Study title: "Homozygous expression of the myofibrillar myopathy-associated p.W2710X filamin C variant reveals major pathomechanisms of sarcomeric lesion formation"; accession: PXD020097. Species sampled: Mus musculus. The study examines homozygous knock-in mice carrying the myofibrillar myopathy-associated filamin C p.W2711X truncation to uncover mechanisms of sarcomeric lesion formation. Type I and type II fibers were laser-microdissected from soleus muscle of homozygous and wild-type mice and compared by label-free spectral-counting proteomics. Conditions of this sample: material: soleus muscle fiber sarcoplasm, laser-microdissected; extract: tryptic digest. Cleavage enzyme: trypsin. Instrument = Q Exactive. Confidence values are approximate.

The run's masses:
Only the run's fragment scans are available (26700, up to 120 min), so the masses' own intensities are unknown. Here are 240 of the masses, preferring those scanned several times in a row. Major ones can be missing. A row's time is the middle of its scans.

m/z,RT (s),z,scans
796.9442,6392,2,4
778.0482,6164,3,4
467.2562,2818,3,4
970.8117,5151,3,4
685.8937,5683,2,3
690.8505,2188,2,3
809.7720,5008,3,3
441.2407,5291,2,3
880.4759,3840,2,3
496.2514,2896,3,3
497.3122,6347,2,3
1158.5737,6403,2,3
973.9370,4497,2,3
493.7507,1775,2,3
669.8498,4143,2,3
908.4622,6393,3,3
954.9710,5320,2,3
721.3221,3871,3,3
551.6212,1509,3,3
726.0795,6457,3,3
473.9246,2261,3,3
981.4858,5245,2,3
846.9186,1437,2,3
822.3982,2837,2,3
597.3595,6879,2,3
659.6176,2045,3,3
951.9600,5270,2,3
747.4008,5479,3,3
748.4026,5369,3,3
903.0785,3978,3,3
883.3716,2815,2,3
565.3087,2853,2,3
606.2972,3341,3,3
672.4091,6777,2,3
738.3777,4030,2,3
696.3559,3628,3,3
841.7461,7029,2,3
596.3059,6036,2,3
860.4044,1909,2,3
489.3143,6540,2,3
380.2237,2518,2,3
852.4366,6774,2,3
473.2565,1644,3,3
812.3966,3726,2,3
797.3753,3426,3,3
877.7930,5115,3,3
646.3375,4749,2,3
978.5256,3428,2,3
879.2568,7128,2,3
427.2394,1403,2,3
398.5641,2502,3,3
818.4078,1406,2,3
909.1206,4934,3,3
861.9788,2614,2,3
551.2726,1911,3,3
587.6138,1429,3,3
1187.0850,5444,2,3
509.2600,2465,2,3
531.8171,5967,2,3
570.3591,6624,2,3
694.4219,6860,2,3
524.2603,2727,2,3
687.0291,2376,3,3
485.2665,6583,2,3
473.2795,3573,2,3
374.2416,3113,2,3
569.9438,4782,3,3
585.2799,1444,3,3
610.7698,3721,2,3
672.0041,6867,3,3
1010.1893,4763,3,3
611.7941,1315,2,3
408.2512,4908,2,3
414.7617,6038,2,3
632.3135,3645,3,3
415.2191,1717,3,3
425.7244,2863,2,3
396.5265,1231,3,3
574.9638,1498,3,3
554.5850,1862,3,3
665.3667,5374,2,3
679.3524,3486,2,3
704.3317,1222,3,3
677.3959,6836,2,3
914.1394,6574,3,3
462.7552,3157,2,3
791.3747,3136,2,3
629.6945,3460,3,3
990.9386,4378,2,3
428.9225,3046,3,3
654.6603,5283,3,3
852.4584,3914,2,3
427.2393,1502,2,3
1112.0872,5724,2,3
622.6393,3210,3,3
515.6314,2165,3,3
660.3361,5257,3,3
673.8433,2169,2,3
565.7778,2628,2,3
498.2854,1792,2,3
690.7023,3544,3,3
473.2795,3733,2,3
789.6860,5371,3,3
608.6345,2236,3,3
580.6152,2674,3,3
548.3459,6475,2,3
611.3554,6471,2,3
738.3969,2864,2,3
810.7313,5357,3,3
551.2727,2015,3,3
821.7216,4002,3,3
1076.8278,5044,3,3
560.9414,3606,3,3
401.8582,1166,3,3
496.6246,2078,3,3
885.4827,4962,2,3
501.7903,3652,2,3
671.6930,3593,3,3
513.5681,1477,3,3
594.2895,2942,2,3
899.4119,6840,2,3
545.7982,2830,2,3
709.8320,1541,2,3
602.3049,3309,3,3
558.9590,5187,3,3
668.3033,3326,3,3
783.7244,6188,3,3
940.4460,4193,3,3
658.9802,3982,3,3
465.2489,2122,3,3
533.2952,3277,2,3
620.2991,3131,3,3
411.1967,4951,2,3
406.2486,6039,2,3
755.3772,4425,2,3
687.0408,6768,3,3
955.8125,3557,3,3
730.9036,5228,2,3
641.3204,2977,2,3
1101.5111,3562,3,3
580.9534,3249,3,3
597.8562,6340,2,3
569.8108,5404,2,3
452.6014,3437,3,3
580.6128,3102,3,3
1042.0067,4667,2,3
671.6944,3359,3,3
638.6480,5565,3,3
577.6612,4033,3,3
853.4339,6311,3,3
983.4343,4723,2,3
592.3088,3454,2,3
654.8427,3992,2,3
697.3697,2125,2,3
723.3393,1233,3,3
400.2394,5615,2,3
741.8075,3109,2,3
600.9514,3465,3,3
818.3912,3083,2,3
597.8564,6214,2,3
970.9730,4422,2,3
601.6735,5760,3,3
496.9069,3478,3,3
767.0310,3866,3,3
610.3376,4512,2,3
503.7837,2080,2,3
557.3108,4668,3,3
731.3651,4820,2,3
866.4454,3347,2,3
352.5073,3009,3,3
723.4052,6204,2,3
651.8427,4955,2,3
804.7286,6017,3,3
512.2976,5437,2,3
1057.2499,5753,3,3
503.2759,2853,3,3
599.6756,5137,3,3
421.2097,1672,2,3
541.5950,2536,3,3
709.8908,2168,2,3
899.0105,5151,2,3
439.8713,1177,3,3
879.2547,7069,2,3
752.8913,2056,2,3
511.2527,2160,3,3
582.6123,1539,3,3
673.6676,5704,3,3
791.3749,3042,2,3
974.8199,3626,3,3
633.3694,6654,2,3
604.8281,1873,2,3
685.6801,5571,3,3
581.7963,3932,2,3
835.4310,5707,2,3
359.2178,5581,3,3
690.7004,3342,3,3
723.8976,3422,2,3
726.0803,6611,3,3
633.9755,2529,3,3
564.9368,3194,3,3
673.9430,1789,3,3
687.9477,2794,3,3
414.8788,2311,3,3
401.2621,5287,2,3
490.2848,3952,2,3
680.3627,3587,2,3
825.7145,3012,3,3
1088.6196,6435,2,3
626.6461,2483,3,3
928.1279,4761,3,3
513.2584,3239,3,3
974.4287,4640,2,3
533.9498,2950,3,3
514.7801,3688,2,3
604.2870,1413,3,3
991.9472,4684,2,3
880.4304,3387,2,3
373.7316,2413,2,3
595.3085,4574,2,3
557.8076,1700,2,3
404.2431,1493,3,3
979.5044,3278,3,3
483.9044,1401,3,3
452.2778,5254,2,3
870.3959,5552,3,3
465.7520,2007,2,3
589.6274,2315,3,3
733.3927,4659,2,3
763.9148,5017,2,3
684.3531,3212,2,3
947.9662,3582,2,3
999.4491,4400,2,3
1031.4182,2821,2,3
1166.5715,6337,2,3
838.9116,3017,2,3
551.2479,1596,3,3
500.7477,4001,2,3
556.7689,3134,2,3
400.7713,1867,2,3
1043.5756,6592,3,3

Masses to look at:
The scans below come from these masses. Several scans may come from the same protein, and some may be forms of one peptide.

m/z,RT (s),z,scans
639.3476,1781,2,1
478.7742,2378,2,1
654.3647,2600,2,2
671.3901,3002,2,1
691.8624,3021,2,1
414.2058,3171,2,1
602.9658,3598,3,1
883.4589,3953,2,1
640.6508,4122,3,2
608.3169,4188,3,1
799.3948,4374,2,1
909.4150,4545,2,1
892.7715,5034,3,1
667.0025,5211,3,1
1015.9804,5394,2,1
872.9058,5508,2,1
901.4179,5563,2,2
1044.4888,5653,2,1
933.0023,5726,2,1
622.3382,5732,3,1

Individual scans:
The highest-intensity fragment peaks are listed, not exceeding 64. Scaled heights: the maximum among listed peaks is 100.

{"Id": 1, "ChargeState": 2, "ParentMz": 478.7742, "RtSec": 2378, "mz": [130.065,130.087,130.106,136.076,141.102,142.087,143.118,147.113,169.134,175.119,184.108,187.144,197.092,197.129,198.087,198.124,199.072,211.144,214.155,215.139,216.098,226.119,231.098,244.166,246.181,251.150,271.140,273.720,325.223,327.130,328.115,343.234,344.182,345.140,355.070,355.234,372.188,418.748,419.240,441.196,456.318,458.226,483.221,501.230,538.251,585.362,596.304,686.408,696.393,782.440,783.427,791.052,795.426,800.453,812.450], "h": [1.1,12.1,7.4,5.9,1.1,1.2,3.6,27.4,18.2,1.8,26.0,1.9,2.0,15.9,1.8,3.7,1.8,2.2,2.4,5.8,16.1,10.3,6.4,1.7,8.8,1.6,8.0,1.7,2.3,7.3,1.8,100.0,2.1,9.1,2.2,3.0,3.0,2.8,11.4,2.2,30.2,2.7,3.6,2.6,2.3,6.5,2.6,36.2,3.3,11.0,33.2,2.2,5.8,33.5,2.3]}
Candidate: [+57.0215]-VNTELPVK (probable)
From: Myomesin-1 (Myom1, Q62234)
Ion assignments: 343.234 -> y3; 686.408 -> y6; 800.453 -> y7; 783.427 -> y7-NH3; 456.318 -> y4; 147.113 -> y1; 169.134 -> internal PV-CO; 216.098 -> internal NT; 197.129 -> internal PV; 130.087 -> y1-NH3; 782.440 -> y7-H2O; 345.140 -> internal NTE; 246.181 -> y2; 271.140 -> b2; 327.130 -> internal NTE-H2O; 585.362 -> y5; 231.098 -> internal TE; 483.221 -> b4-H2O; 372.188 -> b3; 458.226 -> internal NTEL; 596.304 -> b5-H2O; 501.230 -> b4; 325.223 -> y3-H2O; 211.144 -> internal LP; 344.182 -> internal TEL; 198.087 -> internal NT-H2O

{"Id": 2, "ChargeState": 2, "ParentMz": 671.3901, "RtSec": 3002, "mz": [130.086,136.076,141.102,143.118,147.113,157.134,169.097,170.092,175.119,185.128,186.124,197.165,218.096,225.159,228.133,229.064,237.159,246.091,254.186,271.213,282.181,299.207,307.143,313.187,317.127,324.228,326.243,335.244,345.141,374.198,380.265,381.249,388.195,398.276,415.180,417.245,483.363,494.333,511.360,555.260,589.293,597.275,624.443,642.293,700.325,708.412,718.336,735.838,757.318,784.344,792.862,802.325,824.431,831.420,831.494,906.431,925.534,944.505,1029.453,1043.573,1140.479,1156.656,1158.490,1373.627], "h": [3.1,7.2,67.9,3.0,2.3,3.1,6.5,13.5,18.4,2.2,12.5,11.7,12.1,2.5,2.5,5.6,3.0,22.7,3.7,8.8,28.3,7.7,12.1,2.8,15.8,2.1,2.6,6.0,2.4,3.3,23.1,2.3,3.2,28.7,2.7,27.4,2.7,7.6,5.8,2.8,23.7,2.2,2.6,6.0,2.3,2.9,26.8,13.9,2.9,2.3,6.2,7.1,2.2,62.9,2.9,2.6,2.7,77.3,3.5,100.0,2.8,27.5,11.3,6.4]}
Candidate: [+57.0215]-KLVIIEGDLER (favoured); K[+57.0215]LVIIEGDLER (outside chance)
Too few site-determining ions to place the modification firmly.
From: Tropomyosin alpha-3 chain (Tpm3, P21107)
Ion assignments (top candidate): 1043.573 -> y9; 944.505 -> y8; 831.420 -> y7; 398.276 -> b3; 282.181 -> b2-NH3; 1156.656 -> y10; 417.245 -> y3; 718.336 -> y6; 589.293 -> y5; 380.265 -> b3-H2O; 175.119 -> y1; 186.124 -> b1; 271.213 -> a2; 299.207 -> b2; 494.333 -> b4-NH3; 511.360 -> b4; 925.534 -> b8; 415.180 -> internal IEGD; 483.363 -> a4; 624.443 -> b5; 326.243 -> internal LVI; 700.325 -> y6-H2O; 381.249 -> b3-NH3

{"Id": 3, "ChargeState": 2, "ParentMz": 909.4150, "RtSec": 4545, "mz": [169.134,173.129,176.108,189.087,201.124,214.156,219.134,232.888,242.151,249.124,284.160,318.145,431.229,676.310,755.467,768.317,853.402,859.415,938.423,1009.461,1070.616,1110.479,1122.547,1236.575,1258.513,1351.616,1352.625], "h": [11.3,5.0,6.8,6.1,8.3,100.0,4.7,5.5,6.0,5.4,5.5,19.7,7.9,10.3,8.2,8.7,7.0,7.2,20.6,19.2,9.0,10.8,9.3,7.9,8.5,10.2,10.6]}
Candidate: [+57.0215]-AISDELDHALNDM[+15.9949]TSI (outside chance)
From: Tropomyosin alpha-3 chain (Tpm3, P21107), if the peptide is right
Ion assignments: 214.156 -> a2; 938.423 -> b8; 1009.461 -> b9; 1352.625 -> b12 M+1; 676.310 -> b12++; 1351.616 -> b12; 1122.547 -> b10; 201.124 -> y2-H2O; 189.087 -> internal TS; 242.151 -> b2; 219.134 -> y2

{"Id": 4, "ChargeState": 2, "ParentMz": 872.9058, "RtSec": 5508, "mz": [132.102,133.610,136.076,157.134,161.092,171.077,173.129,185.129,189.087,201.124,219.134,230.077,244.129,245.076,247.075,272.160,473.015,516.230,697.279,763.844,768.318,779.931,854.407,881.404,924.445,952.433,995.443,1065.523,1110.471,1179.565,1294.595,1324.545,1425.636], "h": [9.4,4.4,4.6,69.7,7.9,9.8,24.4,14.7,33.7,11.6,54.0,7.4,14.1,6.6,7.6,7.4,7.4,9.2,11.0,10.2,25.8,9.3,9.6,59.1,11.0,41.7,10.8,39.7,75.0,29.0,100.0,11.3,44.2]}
Candidate: AISDELDHALNDMTSI (secure)
From: Tropomyosin alpha-3 chain (Tpm3, P21107)
Ion assignments: 1294.595 -> b12; 157.134 -> a2; 881.404 -> b8; 219.134 -> y2; 1425.636 -> b13; 952.433 -> b9; 1065.523 -> b10; 189.087 -> internal TS; 1179.565 -> b11; 185.129 -> b2; 201.124 -> y2-H2O; 924.445 -> a9; 763.844 -> b14++; 171.077 -> internal TS-H2O; 132.102 -> y1; 516.230 -> b5; 161.092 -> internal TS-CO; 247.075 -> internal DM; 230.077 -> internal ND; 272.160 -> b3; 245.076 -> internal DE

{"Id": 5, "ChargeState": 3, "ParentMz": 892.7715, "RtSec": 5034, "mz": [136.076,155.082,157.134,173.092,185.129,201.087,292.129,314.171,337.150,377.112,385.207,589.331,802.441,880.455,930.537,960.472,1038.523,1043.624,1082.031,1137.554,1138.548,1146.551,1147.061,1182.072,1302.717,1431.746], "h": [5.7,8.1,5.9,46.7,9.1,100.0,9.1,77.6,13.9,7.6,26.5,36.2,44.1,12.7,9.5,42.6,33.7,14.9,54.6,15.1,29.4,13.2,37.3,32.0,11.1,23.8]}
Candidate: AELAESK[+27.9949]C[+57.0215]SELEEELKNVTNNLK (probable)
From: Tropomyosin alpha-3 chain (Tpm3, P21107)
Ion assignments: 201.087 -> b2; 314.171 -> b3; 1082.031 -> y18++; 173.092 -> a2; 802.441 -> y7; 960.472 -> y16++; 589.331 -> y5; 1038.523 -> y17++; 1182.072 -> y20++; 385.207 -> b4; 1137.554 -> y19-H2O++; 1043.624 -> y9; 1146.551 -> y19++; 880.455 -> y15++; 930.537 -> y8; 185.129 -> internal LA; 377.112 -> internal C[+57.0215]SE; 157.134 -> internal LA-CO

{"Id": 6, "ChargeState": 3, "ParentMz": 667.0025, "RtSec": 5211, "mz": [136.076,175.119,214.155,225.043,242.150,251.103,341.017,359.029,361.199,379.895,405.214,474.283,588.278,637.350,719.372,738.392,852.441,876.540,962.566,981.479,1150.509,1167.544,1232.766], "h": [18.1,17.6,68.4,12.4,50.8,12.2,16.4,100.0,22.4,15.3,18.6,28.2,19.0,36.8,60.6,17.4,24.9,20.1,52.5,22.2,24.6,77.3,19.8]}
Candidate: [+57.0215]-ALYSNILGEENTYLWR (favoured)
From: Solute carrier family 25 member 3 (Slc25a3, Q8VEM8), if the peptide is right
Ion assignments: 1167.544 -> y9; 214.155 -> a2; 719.372 -> b6; 242.150 -> b2; 637.350 -> y4; 474.283 -> y3; 852.441 -> y6; 1150.509 -> y9-NH3; 361.199 -> y2; 981.479 -> y7; 588.278 -> b5-H2O; 405.214 -> b3; 136.076 -> Imm-Y; 175.119 -> y1; 738.392 -> y5; 251.103 -> internal YS

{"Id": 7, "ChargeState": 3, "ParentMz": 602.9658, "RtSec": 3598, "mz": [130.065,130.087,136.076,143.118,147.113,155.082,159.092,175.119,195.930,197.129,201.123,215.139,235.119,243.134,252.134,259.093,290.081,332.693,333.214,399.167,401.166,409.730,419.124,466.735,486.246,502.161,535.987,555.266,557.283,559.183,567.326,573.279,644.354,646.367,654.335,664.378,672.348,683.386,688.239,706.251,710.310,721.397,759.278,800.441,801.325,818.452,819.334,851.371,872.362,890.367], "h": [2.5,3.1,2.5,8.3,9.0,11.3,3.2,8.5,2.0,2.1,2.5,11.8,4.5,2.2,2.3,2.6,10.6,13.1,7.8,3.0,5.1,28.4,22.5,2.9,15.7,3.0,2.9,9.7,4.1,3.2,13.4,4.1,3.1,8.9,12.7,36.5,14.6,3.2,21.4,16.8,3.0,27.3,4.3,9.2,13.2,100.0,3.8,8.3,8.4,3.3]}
Candidate: C[+57.0215]EEWTIAVPGPPHSVK (secure)
From: Myomesin-1 (Myom1, Q62234)
Ion assignments: 818.452 -> y8; 664.378 -> y6; 409.730 -> y8++; 721.397 -> y7; 419.124 -> b3; 688.239 -> b5-H2O; 706.251 -> b5; 486.246 -> internal PGPPH; 567.326 -> y5; 801.325 -> b6-H2O; 332.693 -> y6++; 215.139 -> internal TI; 155.082 -> internal PG; 290.081 -> b2; 800.441 -> y8-H2O; 147.113 -> y1; 646.367 -> y6-H2O; 872.362 -> b7-H2O; 333.214 -> y3; 235.119 -> internal PH; 573.279 -> internal PGPPHS; 819.334 -> b6; 890.367 -> b7; 159.092 -> Imm-W; 130.087 -> y1-NH3; 259.093 -> internal EE; 252.134 -> internal PGP; 197.129 -> internal VP

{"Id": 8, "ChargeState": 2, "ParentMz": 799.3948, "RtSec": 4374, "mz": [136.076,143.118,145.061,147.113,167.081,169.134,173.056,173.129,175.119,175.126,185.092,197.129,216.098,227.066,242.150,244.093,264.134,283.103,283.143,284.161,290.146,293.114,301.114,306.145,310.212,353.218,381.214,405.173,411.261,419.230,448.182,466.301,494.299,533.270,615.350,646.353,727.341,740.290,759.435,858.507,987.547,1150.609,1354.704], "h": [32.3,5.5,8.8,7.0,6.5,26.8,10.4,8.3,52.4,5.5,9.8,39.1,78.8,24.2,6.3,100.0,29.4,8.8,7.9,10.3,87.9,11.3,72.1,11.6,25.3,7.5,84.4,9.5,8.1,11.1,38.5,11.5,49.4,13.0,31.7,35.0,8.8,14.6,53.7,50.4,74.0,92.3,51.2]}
Candidate: [+57.0215]-DAGFYEVILKDDR (probable)
From: Myomesin-1 (Myom1, Q62234)
Ion assignments: 244.093 -> b2; 1150.609 -> y9; 290.146 -> y2; 216.098 -> a2; 987.547 -> y8; 301.114 -> b3; 759.435 -> y6; 175.119 -> y1; 1354.704 -> y11; 858.507 -> y7; 448.182 -> b4; 646.353 -> y5; 136.076 -> Imm-Y; 740.290 -> b6; 533.270 -> y4; 293.114 -> internal YE; 173.056 -> b1; 405.173 -> y3; 145.061 -> a1; 283.103 -> b3-H2O

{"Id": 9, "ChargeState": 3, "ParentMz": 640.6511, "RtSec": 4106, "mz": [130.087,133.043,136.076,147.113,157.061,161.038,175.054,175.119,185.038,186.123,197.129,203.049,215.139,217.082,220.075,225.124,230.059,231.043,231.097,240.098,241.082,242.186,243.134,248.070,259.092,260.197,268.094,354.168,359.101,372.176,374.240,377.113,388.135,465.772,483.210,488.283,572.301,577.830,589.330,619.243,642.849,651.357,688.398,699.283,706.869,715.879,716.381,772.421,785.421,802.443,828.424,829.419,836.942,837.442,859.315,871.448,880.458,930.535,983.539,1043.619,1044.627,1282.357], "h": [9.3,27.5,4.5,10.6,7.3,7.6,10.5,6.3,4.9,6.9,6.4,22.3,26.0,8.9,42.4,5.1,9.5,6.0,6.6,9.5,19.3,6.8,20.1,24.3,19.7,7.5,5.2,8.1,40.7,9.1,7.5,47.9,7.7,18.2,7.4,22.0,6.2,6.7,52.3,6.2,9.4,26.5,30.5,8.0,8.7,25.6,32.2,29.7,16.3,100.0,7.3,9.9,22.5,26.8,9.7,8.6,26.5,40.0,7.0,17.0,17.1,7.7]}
Against scan 5, the neutral mass is about 756.36 Da lighter. Shared peaks include that scan's y5, y7, y8, y9 and y15++.
Candidate: C[+57.0215]SELEEELKNVTNNLK (secure)
From: Tropomyosin alpha-3 chain (Tpm3, P21107)
Ion assignments: 802.443 -> y7; 589.330 -> y5; 377.113 -> b3; 220.075 -> a2; 359.101 -> b3-H2O; 930.535 -> y8; 716.381 -> y12++ M+1; 688.398 -> y6; 772.421 -> y13++; 133.043 -> a1; 837.442 -> y14++ M+1; 880.458 -> y15++; 651.357 -> y11++; 215.139 -> internal EL-CO; 715.879 -> y12++; 248.070 -> b2; 836.942 -> y14++; 488.283 -> y4; 243.134 -> internal EL; 259.092 -> internal EE; 241.082 -> internal EE-H2O; 465.772 -> y8++; 1044.627 -> y9 M+1; 1043.619 -> y9; 785.421 -> y7-NH3; 147.113 -> y1; 859.315 -> b7-H2O; 230.059 -> b2-H2O; 642.849 -> y11-NH3++; 130.087 -> y1-NH3; 372.176 -> internal ELE; 217.082 -> internal SE; 706.869 -> y12-H2O++; 871.448 -> y15-H2O++; 354.168 -> internal ELE-H2O; 388.135 -> internal EEE; 260.197 -> y2; 374.240 -> y3; 828.424 -> y14-NH3++; 242.186 -> y2-H2O; 577.830 -> y10-H2O++; 231.097 -> internal EE-CO; 619.243 -> b5; 572.301 -> y5-NH3; 225.124 -> internal EL-H2O

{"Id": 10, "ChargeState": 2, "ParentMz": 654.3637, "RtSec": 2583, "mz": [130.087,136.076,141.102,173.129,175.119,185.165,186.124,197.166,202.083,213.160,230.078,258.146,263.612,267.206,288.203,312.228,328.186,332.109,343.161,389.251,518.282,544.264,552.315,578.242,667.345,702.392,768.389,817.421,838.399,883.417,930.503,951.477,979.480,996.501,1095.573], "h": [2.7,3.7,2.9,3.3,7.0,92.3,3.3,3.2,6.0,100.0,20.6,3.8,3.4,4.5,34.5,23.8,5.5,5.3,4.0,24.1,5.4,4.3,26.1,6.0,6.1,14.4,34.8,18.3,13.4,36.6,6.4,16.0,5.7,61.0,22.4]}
Candidate: VLVSELSEYLR (secure)
From: F-BAR and double SH3 domains protein 1 (Fchsd1, Q6PFY1)
Ion assignments: 213.160 -> b2; 185.165 -> a2; 996.501 -> y8; 288.203 -> y2; 312.228 -> b3; 1095.573 -> y9; 175.119 -> y1; 667.345 -> y5; 979.480 -> y8-NH3; 136.076 -> Imm-Y

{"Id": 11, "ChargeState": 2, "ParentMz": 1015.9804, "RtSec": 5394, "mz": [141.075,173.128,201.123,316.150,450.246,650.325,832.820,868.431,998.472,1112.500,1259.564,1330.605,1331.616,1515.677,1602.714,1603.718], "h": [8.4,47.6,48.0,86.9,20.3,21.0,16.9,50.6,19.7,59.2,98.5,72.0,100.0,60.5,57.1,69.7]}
Candidate: TVDLSGQAFDEAFAEFQR (secure)
From: Myomesin-1 (Myom1, Q62234)
Ion assignments: 1331.616 -> y11 M+1; 1259.564 -> y10; 316.150 -> b3; 1330.605 -> y11; 1603.718 -> y14 M+1; 1515.677 -> y13; 1112.500 -> y9; 1602.714 -> y14; 868.431 -> y7; 201.123 -> b2; 173.128 -> a2; 650.325 -> y5; 450.246 -> y3

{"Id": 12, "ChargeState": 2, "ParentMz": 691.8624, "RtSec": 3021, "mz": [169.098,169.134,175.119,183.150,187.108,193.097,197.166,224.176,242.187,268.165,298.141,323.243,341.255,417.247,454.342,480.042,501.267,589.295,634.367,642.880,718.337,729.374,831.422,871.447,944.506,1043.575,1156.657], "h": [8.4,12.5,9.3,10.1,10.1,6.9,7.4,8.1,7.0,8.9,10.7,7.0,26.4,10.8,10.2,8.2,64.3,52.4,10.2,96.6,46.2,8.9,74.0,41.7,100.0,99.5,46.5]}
Candidate: VSEPVAALDPAE[+57.0215]K (outside chance)
From: Myomesin-1 (Myom1, Q62234), if the peptide is right
Ion assignments: 501.267 -> y4; 871.447 -> y8; 298.141 -> b3-H2O; 187.108 -> b2; 729.374 -> y6; 169.098 -> b2-H2O

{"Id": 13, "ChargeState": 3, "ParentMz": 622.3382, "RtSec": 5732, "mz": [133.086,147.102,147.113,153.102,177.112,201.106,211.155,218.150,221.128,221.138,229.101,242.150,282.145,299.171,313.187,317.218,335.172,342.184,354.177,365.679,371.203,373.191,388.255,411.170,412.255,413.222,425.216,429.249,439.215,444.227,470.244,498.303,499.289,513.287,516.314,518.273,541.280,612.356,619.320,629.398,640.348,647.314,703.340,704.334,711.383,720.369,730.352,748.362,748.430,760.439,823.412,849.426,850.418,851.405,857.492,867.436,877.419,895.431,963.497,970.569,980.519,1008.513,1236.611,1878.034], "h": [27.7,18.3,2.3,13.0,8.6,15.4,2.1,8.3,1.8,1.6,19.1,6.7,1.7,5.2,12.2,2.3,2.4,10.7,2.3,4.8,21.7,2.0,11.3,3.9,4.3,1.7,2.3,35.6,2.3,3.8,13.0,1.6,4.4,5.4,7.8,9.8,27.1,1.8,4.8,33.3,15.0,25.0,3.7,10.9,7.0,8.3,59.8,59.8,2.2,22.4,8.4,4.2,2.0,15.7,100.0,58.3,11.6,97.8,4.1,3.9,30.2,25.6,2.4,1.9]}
Candidate: RVDFETFLPMLQAVAK (secure)
From: Myosin light chain 6B (Myl6b, Q8CI43)
Ion assignments: 857.492 -> y8; 895.431 -> b7; 730.352 -> b6-H2O; 748.362 -> b6; 867.436 -> a7; 429.249 -> y8++; 629.398 -> y6; 980.519 -> a8; 541.280 -> internal PMLQA; 1008.513 -> b8; 647.314 -> b5; 760.439 -> y7; 371.203 -> b3; 229.101 -> internal PM; 201.106 -> internal PM-CO; 640.348 -> internal PMLQAV; 470.244 -> internal PMLQ; 313.187 -> internal LQA; 877.419 -> b7-H2O; 388.255 -> y4; 342.184 -> internal LPM; 518.273 -> b4; 218.150 -> y2; 720.369 -> a6; 516.314 -> y5; 242.150 -> internal LQ; 299.171 -> internal QAV; 365.679 -> b6-H2O++; 619.320 -> a5; 499.289 -> y5-NH3; 412.255 -> internal LQAV; 970.569 -> y9; 444.227 -> internal MLQA; 1236.611 -> b10; 147.113 -> y1; 439.215 -> b7-H2O++; 354.177 -> b3-NH3; 317.218 -> y3; 373.191 -> internal MLQ

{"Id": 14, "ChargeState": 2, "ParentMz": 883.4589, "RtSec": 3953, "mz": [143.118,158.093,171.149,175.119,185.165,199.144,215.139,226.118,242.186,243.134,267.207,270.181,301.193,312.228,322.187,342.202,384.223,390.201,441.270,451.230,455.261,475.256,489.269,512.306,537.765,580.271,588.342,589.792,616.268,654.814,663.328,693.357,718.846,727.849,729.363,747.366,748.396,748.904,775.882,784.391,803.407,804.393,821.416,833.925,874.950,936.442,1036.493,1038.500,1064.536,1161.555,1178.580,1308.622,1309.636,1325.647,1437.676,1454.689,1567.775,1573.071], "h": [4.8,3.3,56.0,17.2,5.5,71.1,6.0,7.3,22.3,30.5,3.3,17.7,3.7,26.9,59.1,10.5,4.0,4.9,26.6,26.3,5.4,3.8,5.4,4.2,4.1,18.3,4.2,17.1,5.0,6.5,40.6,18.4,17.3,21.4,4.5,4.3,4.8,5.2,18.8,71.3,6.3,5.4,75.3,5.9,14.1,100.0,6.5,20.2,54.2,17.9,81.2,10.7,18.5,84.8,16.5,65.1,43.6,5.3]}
Candidate: VVIEFNKDQLEEFR (secure)
From: Myosin light chain 6B (Myl6b, Q8CI43)
Ion assignments: 936.442 -> y7; 1325.647 -> y10; 1178.580 -> y9; 821.416 -> y6; 784.391 -> y12++; 199.144 -> b2; 1454.689 -> y11; 322.187 -> y2; 171.149 -> a2; 1064.536 -> y8; 1567.775 -> y12; 663.328 -> y10++; 243.134 -> internal IE; 312.228 -> b3; 441.270 -> b4; 451.230 -> y3; 727.849 -> y11++; 775.882 -> y12-NH3++; 693.357 -> y5; 580.271 -> y4; 1161.555 -> y9-NH3; 718.846 -> y11-H2O++; 175.119 -> y1; 589.792 -> y9++; 1437.676 -> y11-NH3; 874.950 -> p-NH3++; 1308.622 -> y10-NH3; 342.202 -> internal VIE; 654.814 -> y10-NH3++; 803.407 -> y6-H2O; 215.139 -> internal IE-CO; 833.925 -> y13++; 489.269 -> internal VIEF; 804.393 -> y6-NH3; 390.201 -> internal IEF; 588.342 -> b5; 158.093 -> y1-NH3

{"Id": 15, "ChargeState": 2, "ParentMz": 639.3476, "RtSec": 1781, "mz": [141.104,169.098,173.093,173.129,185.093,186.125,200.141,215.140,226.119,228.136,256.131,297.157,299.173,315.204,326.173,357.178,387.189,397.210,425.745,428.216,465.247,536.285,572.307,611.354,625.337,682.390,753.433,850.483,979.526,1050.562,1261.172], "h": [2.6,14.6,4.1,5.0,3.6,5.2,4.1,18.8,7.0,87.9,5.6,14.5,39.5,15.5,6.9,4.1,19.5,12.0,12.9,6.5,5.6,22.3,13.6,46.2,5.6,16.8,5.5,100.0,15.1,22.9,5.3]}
Candidate: AK[+27.9949]AEPAAPQAPAK (probable)
From: Myosin light chain 6B (Myl6b, Q8CI43)
Ion assignments: 850.483 -> y9; 228.136 -> b2; 611.354 -> y6; 299.173 -> b3; 1050.562 -> y11; 536.285 -> internal PAAPQA; 682.390 -> y7; 315.204 -> y3; 979.526 -> y10; 169.098 -> internal PA; 297.157 -> internal APQ; 425.745 -> y9++; 226.119 -> internal PQ; 428.216 -> b4; 465.247 -> internal PAAPQ; 753.433 -> y8; 200.141 -> a2; 357.178 -> internal K[+27.9949]AE; 141.104 -> internal PA-CO

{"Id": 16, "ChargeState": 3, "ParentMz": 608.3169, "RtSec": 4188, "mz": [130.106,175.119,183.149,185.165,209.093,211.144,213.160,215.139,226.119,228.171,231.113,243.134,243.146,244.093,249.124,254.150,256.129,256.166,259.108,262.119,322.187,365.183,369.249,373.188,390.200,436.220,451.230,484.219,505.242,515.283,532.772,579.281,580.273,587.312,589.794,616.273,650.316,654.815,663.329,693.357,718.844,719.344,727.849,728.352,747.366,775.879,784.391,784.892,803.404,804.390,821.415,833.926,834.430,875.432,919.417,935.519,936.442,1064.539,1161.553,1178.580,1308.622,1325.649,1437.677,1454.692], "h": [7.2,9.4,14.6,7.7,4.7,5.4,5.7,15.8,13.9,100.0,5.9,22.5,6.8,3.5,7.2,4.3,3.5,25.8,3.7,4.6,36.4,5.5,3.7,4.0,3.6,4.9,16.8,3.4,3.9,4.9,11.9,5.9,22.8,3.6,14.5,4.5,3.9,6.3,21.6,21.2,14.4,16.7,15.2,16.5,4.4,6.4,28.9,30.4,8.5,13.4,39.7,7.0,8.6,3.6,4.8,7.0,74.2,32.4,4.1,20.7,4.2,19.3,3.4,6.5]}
Against scan 14, the neutral mass is about 57.03 Da heavier. Recurring here: scan 14's y9, y9++, y10, y10++, y11, y11++, y12++ and y13++. Shifted by that mass: that scan's b2 to 256.166, b3 to 369.249.
Candidate: [+57.0215]-VVIEFNKDQLEEFR (probable)
From: Myosin light chain 6B (Myl6b, Q8CI43)
Ion assignments: 228.171 -> a2; 936.442 -> y7; 821.415 -> y6; 322.187 -> y2; 1064.539 -> y8; 784.892 -> y12++ M+1; 784.391 -> y12++; 256.166 -> b2; 580.273 -> y4; 243.134 -> internal IE; 663.329 -> y10++; 693.357 -> y5; 1178.580 -> y9; 1325.649 -> y10; 451.230 -> y3; 719.344 -> y11-H2O++ M+1; 728.352 -> y11++ M+1; 215.139 -> internal IE-CO; 727.849 -> y11++; 589.794 -> y9++; 718.844 -> y11-H2O++; 226.119 -> y3++; 804.390 -> y6-NH3; 532.772 -> y8++; 175.119 -> y1; 834.430 -> y13++ M+1; 803.404 -> y6-H2O; 185.165 -> internal VI-CO; 833.926 -> y13++; 243.146 -> internal NK; 1454.692 -> y11; 775.879 -> y12-NH3++; 654.815 -> y10-NH3++; 213.160 -> internal VI; 919.417 -> y7-NH3; 262.119 -> internal FN; 1308.622 -> y10-NH3; 1161.553 -> y9-NH3; 505.242 -> internal FNKD; 369.249 -> b3; 390.200 -> internal IEF; 244.093 -> internal DQ; 1437.677 -> y11-NH3

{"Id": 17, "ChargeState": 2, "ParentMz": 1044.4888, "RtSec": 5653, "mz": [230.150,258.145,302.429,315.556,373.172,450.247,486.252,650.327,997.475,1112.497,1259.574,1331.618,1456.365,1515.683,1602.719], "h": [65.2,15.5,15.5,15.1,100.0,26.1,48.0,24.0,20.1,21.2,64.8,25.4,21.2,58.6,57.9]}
Relative to scan 11, this peptide measures about 57.02 Da heavier. Recurring here: scan 11's y3, y5, y9, y10, y13 and y14. Shifted by that mass: scan 11's b2 to 258.145, b3 to 373.172.
Candidate: [+57.0215]-TVDLSGQAFDEAFAEFQR (favoured)
From: Myomesin-1 (Myom1, Q62234), if the peptide is right
Ion assignments: 373.172 -> b3; 230.150 -> a2; 1259.574 -> y10; 1515.683 -> y13; 1602.719 -> y14; 486.252 -> b4; 450.247 -> y3; 650.327 -> y5; 1112.497 -> y9; 997.475 -> y8; 258.145 -> b2

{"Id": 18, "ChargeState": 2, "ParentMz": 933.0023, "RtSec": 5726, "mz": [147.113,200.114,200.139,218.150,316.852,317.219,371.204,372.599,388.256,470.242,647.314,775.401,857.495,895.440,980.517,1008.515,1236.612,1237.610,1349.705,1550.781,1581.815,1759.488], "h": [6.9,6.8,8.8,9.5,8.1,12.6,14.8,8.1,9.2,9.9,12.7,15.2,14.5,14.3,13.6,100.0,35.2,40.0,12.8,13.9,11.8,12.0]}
Same neutral mass as scan 13, at another charge and at about the same time. The peaks in common include that scan's b7, b8, b10, y1, y2, y3, y4 and y8.
Candidate: RVDFETFLPMLQAVAK (secure)
From: Myosin light chain 6B (Myl6b, Q8CI43)
Ion assignments: 1008.515 -> b8; 1237.610 -> b10 M+1; 1236.612 -> b10; 371.204 -> b3; 857.495 -> y8; 895.440 -> b7; 980.517 -> a8; 1349.705 -> b11; 647.314 -> b5; 317.219 -> y3; 470.242 -> internal PMLQ; 218.150 -> y2; 388.256 -> y4; 200.139 -> y2-H2O; 147.113 -> y1

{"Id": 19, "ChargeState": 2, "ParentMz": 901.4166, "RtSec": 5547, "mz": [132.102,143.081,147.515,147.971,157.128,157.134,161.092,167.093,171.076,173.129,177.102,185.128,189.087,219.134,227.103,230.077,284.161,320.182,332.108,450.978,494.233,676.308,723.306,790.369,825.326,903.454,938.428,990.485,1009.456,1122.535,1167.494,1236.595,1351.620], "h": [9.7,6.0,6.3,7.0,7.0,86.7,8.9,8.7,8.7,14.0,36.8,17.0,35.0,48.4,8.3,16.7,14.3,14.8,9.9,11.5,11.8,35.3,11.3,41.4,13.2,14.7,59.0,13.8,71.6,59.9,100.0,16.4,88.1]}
Compared with scan 4, this peptide measures about 57.02 Da heavier. The peaks in common include that scan's b2, y1 and y2. Moved by the same mass: scan 4's b8 to 938.428, b9 to 1009.456, b10 to 1122.535, b11 to 1236.595, b12 to 1351.620.
Candidate: AISDELDH[+57.0215]ALNDMTSI (uncertain); AISDE[+57.0215]LDHALNDMTSI (outside chance); AISDELD[+57.0215]HALNDMTSI (outside chance); AISD[+57.0215]ELDHALNDMTSI (outside chance)
Too few site-determining ions to place the modification firmly.
From: Tropomyosin alpha-3 chain (Tpm3, P21107), if the peptide is right
Ion assignments (top candidate): 1351.620 -> b12; 157.134 -> a2; 1009.456 -> b9; 1122.535 -> b10; 938.428 -> b8; 219.134 -> y2; 676.308 -> b12++; 189.087 -> internal TS; 185.128 -> b2; 230.077 -> internal ND; 1236.595 -> b11; 320.182 -> y3; 494.233 -> internal LDH[+57.0215]A; 332.108 -> internal SDE; 132.102 -> y1; 161.092 -> internal TS-CO; 171.076 -> internal TS-H2O

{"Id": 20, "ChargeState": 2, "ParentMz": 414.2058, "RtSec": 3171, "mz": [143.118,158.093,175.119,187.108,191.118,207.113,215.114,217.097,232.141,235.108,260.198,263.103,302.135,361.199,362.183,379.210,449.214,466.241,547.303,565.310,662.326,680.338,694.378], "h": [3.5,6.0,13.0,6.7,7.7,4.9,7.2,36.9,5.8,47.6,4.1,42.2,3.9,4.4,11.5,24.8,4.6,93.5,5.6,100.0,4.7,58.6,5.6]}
Candidate: FDVSFGR (secure)
From: Myomesin-1 (Myom1, Q62234)
Ion assignments: 565.310 -> y5; 466.241 -> y4; 680.338 -> y6; 235.108 -> a2; 263.103 -> b2; 379.210 -> y3; 175.119 -> y1; 362.183 -> y3-NH3; 215.114 -> y2-NH3; 187.108 -> internal VS; 158.093 -> y1-NH3; 232.141 -> y2; 547.303 -> y5-H2O; 662.326 -> y6-H2O; 449.214 -> y4-NH3; 361.199 -> y3-H2O; 302.135 -> internal DVS

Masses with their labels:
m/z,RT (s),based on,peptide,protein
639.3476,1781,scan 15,AK[+27.9949]AEPAAPQAPAK,Myl6b
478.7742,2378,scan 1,[+57.0215]-VNTELPVK,Myom1
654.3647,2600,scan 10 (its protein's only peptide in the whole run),VLVSELSEYLR,Fchsd1 (rests on one peptide)
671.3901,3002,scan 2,[+57.0215]-KLVIIEGDLER (site uncertain),Tpm3
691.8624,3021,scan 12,VSEPVAALDPAE[+57.0215]K (only a guess),"Myom1, if the peptide is right"
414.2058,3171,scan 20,FDVSFGR,Myom1
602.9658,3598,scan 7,C[+57.0215]EEWTIAVPGPPHSVK,Myom1
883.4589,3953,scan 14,VVIEFNKDQLEEFR,Myl6b
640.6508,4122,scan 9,C[+57.0215]SELEEELKNVTNNLK,Tpm3
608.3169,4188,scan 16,[+57.0215]-VVIEFNKDQLEEFR,Myl6b
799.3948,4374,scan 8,[+57.0215]-DAGFYEVILKDDR,Myom1
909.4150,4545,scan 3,[+57.0215]-AISDELDHALNDM[+15.9949]TSI (only a guess),"Tpm3, if the peptide is right"
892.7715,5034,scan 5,AELAESK[+27.9949]C[+57.0215]SELEEELKNVTNNLK,Tpm3
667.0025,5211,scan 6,[+57.0215]-ALYSNILGEENTYLWR (uncertain),"Slc25a3, if the peptide is right"
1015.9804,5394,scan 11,TVDLSGQAFDEAFAEFQR,Myom1
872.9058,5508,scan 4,AISDELDHALNDMTSI,Tpm3
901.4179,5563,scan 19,AISDELDH[+57.0215]ALNDMTSI (uncertain),"Tpm3, if the peptide is right"
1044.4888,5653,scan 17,[+57.0215]-TVDLSGQAFDEAFAEFQR (uncertain),"Myom1, if the peptide is right"
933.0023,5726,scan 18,RVDFETFLPMLQAVAK,Myl6b
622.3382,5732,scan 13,RVDFETFLPMLQAVAK,Myl6b

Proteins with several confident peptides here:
- Scans 1, 7, 8, 11 and 20: 5 peptides of Myomesin-1 (Myom1, Q62234). These scans cover residues 391-397, 666-673, 1013-1028, 1404-1416 and 1525-1542 of its 1667 residues. Scans 12 and 17 may belong here too.
- Scans 2, 4, 5 and 9: 4 peptides of Tropomyosin alpha-3 chain (Tpm3, P21107). These scans cover residues 169-179, 184-206 and 270-285 of its 285 residues. Scans 3 and 19 may belong here too.
- Scans 13, 14, 15, 16 and 18: 3 peptides of Myosin light chain 6B (Myl6b, Q8CI43). These scans cover residues 33-45, 56-69 and 120-135 of its 207 residues.